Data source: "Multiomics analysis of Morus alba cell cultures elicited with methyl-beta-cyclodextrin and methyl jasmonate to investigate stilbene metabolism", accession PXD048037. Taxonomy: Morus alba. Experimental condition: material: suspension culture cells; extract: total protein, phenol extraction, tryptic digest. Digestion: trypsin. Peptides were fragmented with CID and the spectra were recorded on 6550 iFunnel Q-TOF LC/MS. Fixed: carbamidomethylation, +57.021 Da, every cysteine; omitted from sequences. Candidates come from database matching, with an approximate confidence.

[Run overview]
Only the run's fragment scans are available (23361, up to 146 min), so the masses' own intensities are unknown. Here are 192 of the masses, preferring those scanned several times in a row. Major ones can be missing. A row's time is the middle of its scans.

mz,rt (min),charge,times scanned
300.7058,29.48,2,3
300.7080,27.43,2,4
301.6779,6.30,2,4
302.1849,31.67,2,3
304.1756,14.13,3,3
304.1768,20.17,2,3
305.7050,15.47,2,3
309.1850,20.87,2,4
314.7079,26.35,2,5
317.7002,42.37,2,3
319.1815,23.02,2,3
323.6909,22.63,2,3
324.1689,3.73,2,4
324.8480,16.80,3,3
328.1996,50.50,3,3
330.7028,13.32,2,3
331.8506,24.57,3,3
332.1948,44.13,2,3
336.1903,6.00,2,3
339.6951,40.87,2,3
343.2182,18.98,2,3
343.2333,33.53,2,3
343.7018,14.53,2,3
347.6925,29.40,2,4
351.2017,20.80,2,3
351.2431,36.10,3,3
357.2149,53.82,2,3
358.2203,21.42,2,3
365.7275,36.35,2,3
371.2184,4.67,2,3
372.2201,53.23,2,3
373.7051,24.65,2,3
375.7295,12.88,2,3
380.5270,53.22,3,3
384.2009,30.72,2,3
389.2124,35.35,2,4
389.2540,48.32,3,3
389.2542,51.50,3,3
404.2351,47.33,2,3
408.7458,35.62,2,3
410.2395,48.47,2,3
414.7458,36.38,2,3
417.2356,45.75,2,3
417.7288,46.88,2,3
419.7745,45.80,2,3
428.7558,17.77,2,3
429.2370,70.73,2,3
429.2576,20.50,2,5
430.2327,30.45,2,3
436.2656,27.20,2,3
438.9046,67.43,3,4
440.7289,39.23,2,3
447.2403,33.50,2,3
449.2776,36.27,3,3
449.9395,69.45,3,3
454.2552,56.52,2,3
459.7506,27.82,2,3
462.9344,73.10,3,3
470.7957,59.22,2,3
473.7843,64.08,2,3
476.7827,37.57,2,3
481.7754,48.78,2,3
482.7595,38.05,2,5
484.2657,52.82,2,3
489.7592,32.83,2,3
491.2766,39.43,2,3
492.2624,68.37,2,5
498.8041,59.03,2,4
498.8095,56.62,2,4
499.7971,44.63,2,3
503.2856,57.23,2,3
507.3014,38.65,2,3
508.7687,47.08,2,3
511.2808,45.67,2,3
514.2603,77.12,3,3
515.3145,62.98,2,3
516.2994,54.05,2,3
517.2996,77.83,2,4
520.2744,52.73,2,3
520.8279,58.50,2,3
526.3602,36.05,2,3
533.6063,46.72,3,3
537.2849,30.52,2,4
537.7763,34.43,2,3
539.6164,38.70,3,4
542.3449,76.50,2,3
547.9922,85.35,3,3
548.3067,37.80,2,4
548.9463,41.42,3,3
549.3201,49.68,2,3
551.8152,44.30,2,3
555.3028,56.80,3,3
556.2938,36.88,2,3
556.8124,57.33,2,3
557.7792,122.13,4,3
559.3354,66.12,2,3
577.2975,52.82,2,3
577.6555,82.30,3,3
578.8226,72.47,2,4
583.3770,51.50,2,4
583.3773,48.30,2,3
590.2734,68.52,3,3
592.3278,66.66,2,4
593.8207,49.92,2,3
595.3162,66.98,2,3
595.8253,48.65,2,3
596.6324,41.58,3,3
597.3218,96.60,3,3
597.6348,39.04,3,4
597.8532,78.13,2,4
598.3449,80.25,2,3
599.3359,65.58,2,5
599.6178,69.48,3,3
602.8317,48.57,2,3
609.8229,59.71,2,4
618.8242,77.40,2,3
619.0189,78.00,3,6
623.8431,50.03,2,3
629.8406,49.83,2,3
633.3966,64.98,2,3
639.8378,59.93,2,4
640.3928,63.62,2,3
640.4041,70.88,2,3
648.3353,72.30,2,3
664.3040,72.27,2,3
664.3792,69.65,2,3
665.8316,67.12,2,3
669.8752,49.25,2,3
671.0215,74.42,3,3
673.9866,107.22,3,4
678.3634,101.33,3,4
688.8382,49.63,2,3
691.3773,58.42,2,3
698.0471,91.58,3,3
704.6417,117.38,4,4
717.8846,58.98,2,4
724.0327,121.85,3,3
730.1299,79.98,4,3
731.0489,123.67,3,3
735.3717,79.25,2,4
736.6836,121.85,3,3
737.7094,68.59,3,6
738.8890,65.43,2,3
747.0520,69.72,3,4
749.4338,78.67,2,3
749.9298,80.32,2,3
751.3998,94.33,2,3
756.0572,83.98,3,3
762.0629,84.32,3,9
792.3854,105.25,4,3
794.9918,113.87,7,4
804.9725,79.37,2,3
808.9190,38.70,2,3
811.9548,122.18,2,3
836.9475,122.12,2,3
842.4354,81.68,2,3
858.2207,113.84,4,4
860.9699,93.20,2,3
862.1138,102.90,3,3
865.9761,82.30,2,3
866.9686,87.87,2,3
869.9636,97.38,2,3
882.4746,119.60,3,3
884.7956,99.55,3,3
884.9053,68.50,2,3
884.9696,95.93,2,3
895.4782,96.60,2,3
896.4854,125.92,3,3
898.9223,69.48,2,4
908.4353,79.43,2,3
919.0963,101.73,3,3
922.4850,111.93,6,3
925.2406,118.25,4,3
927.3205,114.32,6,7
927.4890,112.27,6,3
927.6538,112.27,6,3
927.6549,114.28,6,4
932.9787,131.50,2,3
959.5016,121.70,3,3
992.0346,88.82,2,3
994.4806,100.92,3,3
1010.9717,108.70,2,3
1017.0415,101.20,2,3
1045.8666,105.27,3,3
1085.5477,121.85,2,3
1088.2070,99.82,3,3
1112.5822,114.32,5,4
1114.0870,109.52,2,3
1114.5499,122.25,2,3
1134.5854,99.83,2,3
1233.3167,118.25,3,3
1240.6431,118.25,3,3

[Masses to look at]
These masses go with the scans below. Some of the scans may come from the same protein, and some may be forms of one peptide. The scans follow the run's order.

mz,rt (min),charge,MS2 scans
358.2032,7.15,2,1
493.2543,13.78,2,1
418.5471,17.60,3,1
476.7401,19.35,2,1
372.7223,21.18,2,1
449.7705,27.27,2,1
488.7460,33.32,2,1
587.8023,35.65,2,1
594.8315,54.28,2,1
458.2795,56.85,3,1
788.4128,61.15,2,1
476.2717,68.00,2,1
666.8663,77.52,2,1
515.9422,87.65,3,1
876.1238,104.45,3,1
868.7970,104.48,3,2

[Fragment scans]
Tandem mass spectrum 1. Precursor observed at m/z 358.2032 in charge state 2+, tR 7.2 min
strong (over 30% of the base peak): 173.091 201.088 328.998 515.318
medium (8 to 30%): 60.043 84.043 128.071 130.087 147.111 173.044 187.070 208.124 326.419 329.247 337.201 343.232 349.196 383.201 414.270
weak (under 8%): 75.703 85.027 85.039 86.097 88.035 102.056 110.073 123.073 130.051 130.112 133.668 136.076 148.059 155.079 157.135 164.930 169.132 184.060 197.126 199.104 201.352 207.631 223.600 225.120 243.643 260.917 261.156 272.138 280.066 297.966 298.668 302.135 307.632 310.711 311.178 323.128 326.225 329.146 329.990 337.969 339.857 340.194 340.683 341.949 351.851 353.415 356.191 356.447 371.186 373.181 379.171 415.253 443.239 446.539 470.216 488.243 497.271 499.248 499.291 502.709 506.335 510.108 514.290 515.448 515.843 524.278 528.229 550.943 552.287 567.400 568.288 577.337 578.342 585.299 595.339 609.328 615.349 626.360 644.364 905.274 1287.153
What it could be: {"AETAPVK": "98%"}
Matched peaks:
immonium E-H2O 84.04
immonium E 102.06
y1-NH3 130.09
y1 147.11
internal PV-CO 169.13
a2 173.09
internal PV 197.13
b2 201.09
b3 302.14
y3 343.23
precursor-H2O²⁺ 349.20
y4 414.27
b5 470.22
y5 515.32
y6-H2O 626.36
y6 644.36

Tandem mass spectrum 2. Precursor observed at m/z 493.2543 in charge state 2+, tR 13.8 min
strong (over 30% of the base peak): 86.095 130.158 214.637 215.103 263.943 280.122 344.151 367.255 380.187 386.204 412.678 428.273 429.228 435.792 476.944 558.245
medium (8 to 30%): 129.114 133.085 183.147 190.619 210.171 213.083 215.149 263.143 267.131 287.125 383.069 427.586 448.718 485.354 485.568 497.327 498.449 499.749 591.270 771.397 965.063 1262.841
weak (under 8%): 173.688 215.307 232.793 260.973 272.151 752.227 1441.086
What it could be: {"DVVEDPRR": "80%"}
Matched peaks:
immonium R 129.11
b2 215.10
y4²⁺ 272.15
y6²⁺ 386.20
y3 428.27
b5 558.25
y6 771.40

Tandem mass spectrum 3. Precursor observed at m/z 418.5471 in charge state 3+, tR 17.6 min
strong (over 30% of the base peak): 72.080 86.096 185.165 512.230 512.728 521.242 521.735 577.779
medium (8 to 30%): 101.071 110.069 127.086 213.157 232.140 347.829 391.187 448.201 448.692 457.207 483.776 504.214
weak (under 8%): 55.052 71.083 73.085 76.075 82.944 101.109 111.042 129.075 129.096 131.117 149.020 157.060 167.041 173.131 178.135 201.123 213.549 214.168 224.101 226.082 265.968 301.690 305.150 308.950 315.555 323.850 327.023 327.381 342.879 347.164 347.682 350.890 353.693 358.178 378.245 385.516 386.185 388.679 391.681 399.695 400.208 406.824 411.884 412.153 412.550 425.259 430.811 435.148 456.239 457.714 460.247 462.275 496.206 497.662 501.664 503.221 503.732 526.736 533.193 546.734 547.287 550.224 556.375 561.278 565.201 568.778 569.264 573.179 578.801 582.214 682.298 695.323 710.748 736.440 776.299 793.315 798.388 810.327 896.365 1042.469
What it could be: {"VLQDNHSIDGR": "99%"}
Matched peaks:
immonium V 72.08
immonium V isotope 73.09
immonium L/I 86.10
immonium Q 101.07
immonium H 110.07
a2 185.17
internal SI 201.12
b2 213.16
y2 232.14
y3 347.16
y9³⁺ 347.83
y7-NH3²⁺ 391.19
y7²⁺ 399.70
precursor-H2O³⁺ 412.55
y8-H2O²⁺ 448.20
y8-NH3²⁺ 448.69
b4 456.24
y8²⁺ 457.21
y4 460.25
y9-H2O²⁺ 512.23
y9-NH3²⁺ 512.73
y9²⁺ 521.24
y5 547.29
y10-H2O²⁺ 568.78
y10-NH3²⁺ 569.26
y10²⁺ 577.78
y7 798.39

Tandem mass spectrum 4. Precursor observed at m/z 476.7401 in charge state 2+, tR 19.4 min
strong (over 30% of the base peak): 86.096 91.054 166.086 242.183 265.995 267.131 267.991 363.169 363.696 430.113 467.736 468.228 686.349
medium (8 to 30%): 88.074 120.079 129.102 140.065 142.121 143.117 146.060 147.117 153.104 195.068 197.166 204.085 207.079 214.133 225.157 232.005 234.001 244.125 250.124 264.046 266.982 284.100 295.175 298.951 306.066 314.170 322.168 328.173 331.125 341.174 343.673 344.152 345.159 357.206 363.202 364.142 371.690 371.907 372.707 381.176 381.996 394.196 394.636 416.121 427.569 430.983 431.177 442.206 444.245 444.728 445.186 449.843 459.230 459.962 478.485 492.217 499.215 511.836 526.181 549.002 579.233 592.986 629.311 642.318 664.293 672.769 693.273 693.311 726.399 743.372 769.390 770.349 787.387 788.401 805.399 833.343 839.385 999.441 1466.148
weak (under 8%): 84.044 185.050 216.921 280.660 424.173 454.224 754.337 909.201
What it could be: {"LKDSQNTF": "99%"}
Matched peaks:
immonium Q-NH3 84.04
immonium L/I 86.10
immonium F 120.08
y1 166.09
b2-NH3 225.16
b2 242.18
y2 267.13
internal DSQ 331.13
b6²⁺ 343.67
internal QNT 344.15
b3 357.21
y3-H2O 363.17
y3-NH3 364.14
y3 381.18
b7²⁺ 394.20
b4 444.25
precursor-H2O²⁺ 467.74
precursor-NH3²⁺ 468.23
y4-NH3 492.22
y5-NH3 579.23
b6 686.35
y6-H2O 693.27
b7-H2O 769.39
b7-NH3 770.35
b7 787.39
y7 839.39

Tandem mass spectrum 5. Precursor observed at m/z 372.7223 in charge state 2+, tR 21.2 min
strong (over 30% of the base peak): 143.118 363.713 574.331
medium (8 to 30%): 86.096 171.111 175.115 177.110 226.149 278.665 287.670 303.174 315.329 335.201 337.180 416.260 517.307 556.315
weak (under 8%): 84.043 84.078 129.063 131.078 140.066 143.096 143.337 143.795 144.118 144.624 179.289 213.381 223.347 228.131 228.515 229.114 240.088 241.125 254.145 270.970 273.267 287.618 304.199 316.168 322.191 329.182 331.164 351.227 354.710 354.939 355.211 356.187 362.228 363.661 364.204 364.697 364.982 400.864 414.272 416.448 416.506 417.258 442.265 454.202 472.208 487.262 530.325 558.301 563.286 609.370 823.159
What it could be: {"GLGTIQR": "75%"}
Matched peaks:
immonium Q-NH3 84.04
immonium L/I 86.10
a2 143.12
b2 171.11
b3 228.13
y5-H2O²⁺ 278.67
y5²⁺ 287.67
y2 303.17
b4 329.18
y6-H2O²⁺ 335.20
precursor-H2O²⁺ 363.71
precursor-NH3²⁺ 364.20
a5 414.27
y3 416.26
b5 442.27
y4 517.31
y5-H2O 556.32
y5 574.33

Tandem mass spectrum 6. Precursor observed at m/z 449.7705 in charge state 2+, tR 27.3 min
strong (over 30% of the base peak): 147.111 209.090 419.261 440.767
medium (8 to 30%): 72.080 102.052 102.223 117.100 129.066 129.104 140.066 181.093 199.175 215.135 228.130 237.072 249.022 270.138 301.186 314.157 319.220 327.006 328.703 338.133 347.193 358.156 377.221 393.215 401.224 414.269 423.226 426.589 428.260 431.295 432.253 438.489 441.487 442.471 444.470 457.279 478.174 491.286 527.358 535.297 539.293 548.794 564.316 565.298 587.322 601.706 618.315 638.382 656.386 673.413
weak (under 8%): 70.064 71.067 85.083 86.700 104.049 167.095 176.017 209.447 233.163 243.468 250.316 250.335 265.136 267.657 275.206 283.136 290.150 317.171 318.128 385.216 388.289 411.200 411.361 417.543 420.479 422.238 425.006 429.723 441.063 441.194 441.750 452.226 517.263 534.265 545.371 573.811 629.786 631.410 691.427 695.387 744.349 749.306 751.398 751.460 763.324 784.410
What it could be: {"QPEILK[+43.0058]K": "80%"}
Matched peaks:
immonium P 70.06
y1 147.11
b2-NH3 209.09
y2-NH3 301.19
y5-NH3²⁺ 328.70
b3-NH3 338.13
y3-NH3 414.27
y3 431.30
precursor-H2O²⁺ 440.77
y4-NH3 527.36
y5-NH3 656.39
y5 673.41

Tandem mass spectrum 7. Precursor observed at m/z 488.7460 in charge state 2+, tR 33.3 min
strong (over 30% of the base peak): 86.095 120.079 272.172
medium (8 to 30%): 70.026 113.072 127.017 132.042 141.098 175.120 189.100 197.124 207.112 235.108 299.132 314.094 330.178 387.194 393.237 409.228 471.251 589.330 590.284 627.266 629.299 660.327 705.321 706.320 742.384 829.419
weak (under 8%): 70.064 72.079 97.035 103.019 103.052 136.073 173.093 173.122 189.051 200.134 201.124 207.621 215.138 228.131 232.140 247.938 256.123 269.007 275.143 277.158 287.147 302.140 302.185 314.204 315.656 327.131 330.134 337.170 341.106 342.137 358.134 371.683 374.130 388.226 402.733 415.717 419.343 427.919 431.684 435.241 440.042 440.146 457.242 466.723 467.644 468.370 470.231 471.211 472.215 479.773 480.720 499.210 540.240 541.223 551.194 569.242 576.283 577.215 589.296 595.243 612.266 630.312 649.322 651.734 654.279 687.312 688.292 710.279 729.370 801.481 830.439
What it could be: {"FSLNQDPR": "99%"}
Matched peaks:
immonium P 70.06
immonium L/I 86.10
immonium F 120.08
y1 175.12
a2 207.11
b2 235.11
y2 272.17
b3-H2O 330.18
internal NQD 358.13
y3 387.19
y5-NH3 612.27
y5 629.30
b6-H2O 687.31
b6-NH3 688.29
b6 705.32
y6 742.38
y7 829.42

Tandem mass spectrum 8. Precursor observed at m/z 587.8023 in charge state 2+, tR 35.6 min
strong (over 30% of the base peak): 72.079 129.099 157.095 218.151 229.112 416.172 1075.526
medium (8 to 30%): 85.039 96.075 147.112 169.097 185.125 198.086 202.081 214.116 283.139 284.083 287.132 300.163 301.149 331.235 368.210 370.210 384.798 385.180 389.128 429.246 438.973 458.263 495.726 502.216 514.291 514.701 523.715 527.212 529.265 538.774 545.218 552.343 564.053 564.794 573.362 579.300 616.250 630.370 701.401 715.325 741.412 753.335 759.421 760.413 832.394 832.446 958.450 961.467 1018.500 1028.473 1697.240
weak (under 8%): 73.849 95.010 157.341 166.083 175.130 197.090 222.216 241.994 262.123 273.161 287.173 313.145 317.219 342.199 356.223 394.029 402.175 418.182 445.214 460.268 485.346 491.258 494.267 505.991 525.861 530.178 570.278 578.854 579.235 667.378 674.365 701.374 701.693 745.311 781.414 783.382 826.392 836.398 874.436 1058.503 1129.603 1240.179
What it could be: {"TNEAEAVELAK": "75%"}
Matched peaks:
immonium V 72.08
y1 147.11
b2-H2O 198.09
y2 218.15
y3 331.24
internal VEL 342.20
b4 416.17
y4 460.27
b5-H2O 527.21
b5 545.22
b6 616.25
y6 630.37
b7 715.33
y7-H2O 741.41
y7 759.42
b10 1028.47

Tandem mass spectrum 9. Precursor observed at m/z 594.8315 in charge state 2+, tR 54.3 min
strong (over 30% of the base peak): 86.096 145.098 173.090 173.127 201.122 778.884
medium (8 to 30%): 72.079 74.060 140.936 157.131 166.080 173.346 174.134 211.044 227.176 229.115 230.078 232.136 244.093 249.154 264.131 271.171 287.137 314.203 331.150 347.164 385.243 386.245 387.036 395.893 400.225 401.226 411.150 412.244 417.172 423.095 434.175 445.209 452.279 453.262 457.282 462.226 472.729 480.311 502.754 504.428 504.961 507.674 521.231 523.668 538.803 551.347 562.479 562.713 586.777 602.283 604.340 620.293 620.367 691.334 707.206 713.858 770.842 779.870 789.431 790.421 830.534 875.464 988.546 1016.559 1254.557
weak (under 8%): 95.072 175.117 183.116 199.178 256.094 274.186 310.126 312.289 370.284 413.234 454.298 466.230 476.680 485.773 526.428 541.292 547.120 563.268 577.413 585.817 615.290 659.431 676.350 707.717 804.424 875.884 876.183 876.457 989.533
What it could be: {"TVLALAVSSDGR": "99%"}
Matched peaks:
immonium V 72.08
a1 74.06
immonium L/I 86.10
a2 173.13
y1 175.12
b2-H2O 183.12
b2 201.12
y2 232.14
b3 314.20
y3 347.16
b4 385.24
y4-NH3 417.17
b5-H2O 480.31
y10-H2O²⁺ 485.77
y5 521.23
b6-H2O 551.35
precursor-H2O²⁺ 585.82
y6-H2O 602.28
y6 620.29
y7 691.33
y8 804.42
y9 875.46
y10 988.55

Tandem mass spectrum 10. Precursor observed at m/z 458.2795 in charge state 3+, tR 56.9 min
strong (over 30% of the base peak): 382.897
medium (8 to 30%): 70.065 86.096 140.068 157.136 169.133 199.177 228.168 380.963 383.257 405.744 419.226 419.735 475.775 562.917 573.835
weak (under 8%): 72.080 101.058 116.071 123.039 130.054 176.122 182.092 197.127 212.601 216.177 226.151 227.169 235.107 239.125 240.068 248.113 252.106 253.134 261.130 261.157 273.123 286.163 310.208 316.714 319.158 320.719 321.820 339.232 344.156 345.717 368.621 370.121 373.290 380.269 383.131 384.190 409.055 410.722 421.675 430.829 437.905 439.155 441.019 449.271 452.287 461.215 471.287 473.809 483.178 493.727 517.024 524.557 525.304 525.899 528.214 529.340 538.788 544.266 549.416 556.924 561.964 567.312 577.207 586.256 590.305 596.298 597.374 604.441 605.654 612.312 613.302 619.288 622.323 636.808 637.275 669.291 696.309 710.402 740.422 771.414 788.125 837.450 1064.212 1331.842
What it could be: {"LIPVIPKPPQDR": "90%"}
Matched peaks:
immonium P 70.07
immonium V 72.08
immonium L/I 86.10
a2 199.18
y2-NH3 273.12
y7-NH3²⁺ 410.72
y7²⁺ 419.23
precursor-H2O³⁺ 452.29
y8²⁺ 475.78
y9²⁺ 525.30
y10²⁺ 573.84
y5 612.31
y7 837.45

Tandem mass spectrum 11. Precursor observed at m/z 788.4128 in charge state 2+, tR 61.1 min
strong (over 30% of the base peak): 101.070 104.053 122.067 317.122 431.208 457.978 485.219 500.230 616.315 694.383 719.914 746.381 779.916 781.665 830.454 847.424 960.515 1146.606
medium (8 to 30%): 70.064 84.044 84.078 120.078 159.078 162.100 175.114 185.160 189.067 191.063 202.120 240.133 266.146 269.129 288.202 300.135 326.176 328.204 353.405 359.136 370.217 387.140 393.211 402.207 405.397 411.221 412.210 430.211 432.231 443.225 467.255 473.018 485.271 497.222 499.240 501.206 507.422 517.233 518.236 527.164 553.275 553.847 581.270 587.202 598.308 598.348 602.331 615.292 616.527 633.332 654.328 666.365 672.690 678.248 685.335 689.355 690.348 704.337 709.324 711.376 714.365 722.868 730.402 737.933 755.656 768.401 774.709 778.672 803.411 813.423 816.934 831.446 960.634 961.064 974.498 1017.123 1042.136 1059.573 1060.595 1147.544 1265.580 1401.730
What it could be: {"MGQLSVLTGSQGEIR": "99%"}
Matched peaks:
immonium E-H2O 84.04
immonium Q 101.07
immonium M 104.05
b2 189.07
y2 288.20
b3 317.12
b4 430.21
b5-H2O 499.24
b6-H2O 598.31
y5 602.33
b6 616.32
y6 689.36
y13²⁺ 694.38
b7-H2O 711.38
y14-NH3²⁺ 714.37
y7 746.38
b8-NH3 813.42
b8 830.45
y8 847.42
y9 960.52
b10 974.50
y10 1059.57
y11 1146.61
b14 1401.73

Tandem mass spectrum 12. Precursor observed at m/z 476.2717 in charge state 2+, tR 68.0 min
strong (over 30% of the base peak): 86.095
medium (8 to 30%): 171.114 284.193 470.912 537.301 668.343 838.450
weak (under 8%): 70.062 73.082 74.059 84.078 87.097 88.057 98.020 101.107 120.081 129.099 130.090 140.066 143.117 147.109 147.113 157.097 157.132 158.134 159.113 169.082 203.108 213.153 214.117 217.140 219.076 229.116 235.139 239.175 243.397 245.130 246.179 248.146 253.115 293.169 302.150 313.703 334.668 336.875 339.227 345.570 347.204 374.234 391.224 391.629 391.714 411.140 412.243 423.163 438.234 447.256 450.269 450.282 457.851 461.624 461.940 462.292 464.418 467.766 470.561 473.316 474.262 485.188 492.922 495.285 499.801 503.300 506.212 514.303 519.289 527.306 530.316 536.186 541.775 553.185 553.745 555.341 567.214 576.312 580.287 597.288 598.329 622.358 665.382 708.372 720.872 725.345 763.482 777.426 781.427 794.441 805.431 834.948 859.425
What it could be: {"LGLMSGFVK": "99%"}
Matched peaks:
immonium L/I 86.10
immonium L/I isotope 87.10
immonium K 101.11
immonium F 120.08
a2 143.12
y1 147.11
b2 171.11
internal LM 245.13
y2 246.18
b3 284.19
y7²⁺ 391.22
y4 450.27
precursor-NH3²⁺ 467.77
y5-H2O 519.29
y5 537.30
y6 668.34
y7 781.43
b8 805.43
y8 838.45

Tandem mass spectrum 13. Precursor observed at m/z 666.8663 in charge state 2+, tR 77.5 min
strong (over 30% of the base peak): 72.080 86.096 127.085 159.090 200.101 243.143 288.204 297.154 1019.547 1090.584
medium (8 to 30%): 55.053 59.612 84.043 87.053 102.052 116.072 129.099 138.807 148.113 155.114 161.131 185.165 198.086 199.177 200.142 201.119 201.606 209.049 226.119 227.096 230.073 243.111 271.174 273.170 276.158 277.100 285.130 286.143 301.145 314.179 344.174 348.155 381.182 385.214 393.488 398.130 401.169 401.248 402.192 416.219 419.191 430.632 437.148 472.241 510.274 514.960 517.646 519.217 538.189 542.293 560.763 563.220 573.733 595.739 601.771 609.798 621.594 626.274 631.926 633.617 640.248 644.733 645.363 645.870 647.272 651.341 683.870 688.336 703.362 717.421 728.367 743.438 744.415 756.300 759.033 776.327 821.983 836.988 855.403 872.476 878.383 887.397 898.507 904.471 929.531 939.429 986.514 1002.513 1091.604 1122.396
What it could be: {"AK[+43.0058]AFEIINDLR": "75%", "[+43.0058]-AKAFEIINDLR": "10%"}
Positional isomers that this scan does not fully resolve.
Matched peaks for the first candidate:
immonium E-H2O 84.04
immonium L/I 86.10
immonium N 87.05
b2-NH3 226.12
b2 243.14
y2-NH3 271.17
y2 288.20
b3-NH3 297.15
b3 314.18
internal AFE 348.16
y3-H2O 385.21
y8²⁺ 510.27
b6 703.36
y6 743.44
y7 872.48
y8-NH3 1002.51
y8 1019.55
y9 1090.58

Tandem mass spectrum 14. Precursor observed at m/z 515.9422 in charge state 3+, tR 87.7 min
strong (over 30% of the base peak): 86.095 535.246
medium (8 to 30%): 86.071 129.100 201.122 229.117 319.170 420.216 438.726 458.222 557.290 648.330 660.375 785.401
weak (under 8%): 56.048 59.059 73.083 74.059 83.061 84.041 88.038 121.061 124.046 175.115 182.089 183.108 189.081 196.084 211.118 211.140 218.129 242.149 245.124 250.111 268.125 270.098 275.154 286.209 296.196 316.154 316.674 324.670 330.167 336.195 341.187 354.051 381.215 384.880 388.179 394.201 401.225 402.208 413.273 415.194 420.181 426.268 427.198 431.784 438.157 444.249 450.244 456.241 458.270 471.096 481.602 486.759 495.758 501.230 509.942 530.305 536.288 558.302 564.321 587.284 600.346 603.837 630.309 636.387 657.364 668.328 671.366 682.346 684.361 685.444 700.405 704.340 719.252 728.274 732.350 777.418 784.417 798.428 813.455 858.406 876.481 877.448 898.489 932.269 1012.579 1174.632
What it could be: {"TDIQVLDLLDTGSR": "99%"}
Matched peaks:
a1 74.06
immonium L/I 86.10
immonium D 88.04
internal DI-CO 201.12
internal DI 229.12
internal IQ 242.15
y2-NH3 245.12
y5²⁺ 268.13
y6-NH3²⁺ 316.15
y3 319.17
y6²⁺ 324.67
b3 330.17
y7²⁺ 381.22
y4-H2O 402.21
y4 420.22
y8²⁺ 438.73
internal DIQV 456.24
b4 458.22
y9-NH3²⁺ 486.76
precursor-H2O³⁺ 509.94
y5 535.25
y10-NH3²⁺ 536.29
b5 557.29
y6-H2O 630.31
y6 648.33
b7 785.40
b8 898.49

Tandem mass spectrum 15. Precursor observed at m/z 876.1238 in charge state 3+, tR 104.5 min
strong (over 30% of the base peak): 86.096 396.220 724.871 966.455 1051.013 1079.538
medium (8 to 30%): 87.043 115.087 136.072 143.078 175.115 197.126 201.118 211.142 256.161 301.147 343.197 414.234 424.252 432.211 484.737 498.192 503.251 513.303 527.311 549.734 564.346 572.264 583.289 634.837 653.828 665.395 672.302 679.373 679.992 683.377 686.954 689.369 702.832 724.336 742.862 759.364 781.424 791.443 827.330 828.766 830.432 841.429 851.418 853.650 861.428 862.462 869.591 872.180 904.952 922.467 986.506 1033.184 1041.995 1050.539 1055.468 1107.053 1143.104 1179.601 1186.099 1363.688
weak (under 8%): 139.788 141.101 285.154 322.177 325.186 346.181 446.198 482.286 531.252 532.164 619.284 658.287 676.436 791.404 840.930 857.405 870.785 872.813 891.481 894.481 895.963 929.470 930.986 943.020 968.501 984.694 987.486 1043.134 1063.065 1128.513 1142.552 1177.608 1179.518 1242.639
What it could be: no reliable match

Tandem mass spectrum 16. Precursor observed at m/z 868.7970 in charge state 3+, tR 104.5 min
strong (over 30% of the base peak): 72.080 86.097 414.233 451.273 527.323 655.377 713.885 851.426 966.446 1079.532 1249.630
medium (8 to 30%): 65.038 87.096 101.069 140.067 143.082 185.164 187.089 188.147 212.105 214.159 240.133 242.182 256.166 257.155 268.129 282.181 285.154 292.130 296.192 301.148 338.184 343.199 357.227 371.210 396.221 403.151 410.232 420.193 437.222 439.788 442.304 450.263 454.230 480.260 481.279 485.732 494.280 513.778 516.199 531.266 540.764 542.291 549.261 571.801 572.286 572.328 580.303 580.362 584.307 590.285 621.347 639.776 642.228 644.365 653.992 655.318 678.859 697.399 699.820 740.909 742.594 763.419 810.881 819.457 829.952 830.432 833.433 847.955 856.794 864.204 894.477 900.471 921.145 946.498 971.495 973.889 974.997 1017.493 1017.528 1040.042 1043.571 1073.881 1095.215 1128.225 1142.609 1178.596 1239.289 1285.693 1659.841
What it could be: {"AAISALQYQPVVNAVIDGDDIIYR": "99%"}
Matched peaks:
immonium V 72.08
immonium L/I 86.10
b2 143.08
b3 256.17
internal VNA 285.15
y2 338.18
b4 343.20
b5-H2O 396.22
b5 414.23
y3 451.27
internal PVVNA 481.28
b6 527.32
y9-H2O²⁺ 531.27
b7 655.38
y15²⁺ 829.95
y7 851.43
b9 946.50
y8 966.45
b10 1043.57
y9 1079.53
b11 1142.61
y10 1178.60
y11 1249.63

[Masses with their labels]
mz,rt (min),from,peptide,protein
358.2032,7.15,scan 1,AETAPVK,a variant or close relative of dihydrolipoyllysine-residue succinyltransferase (W9R4B7)
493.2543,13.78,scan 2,DVVEDPRR (uncertain),"dihydrolipoyllysine-residue succinyltransferase (W9R4B7), if the peptide is right"
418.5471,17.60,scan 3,VLQDNHSIDGR,Uncharacterized RNA-binding protein (W9S372)
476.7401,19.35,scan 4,LKDSQNTF,dihydrolipoyllysine-residue succinyltransferase (W9R4B7)
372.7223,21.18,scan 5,GLGTIQR (uncertain),"UspA domain-containing protein (W9RS34), if the peptide is right"
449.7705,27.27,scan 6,QPEILK[+43.0058]K (uncertain),"UspA domain-containing protein (W9RS34), if the peptide is right"
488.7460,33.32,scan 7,FSLNQDPR,DNA-directed RNA polymerases I and III subunit RPAC2 (W9QP58)
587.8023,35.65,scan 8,TNEAEAVELAK (uncertain),-
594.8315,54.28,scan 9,TVLALAVSSDGR,U3 small nucleolar RNA-interacting protein 2 (W9R7L4)
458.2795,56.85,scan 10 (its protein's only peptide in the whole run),LIPVIPKPPQDR,Senescence regulator (W9RQ25) (rests on one peptide)
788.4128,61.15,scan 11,MGQLSVLTGSQGEIR,Peroxidase (W9SM58)
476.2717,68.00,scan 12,LGLMSGFVK,dihydrolipoyllysine-residue succinyltransferase (W9R4B7)
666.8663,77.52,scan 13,AK[+43.0058]AFEIINDLR (site uncertain),Peroxidase (W9SM58)
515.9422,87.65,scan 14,TDIQVLDLLDTGSR,UspA domain-containing protein (W9RS34)
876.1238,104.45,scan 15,not assigned,-
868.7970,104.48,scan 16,AAISALQYQPVVNAVIDGDDIIYR,dihydrolipoyllysine-residue succinyltransferase (W9R4B7)

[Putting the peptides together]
- Scans 1, 4, 12 and 16: 4 peptides of dihydrolipoyllysine-residue succinyltransferase (L484_011938, W9R4B7, Morus notabilis) or of its close relatives. Scan 2 may belong here too.
- Scans 11 and 13: 2 peptides of Peroxidase (L484_001961, W9SM58, Morus notabilis). These scans cover residues 109-119 and 310-324 of its 350 residues.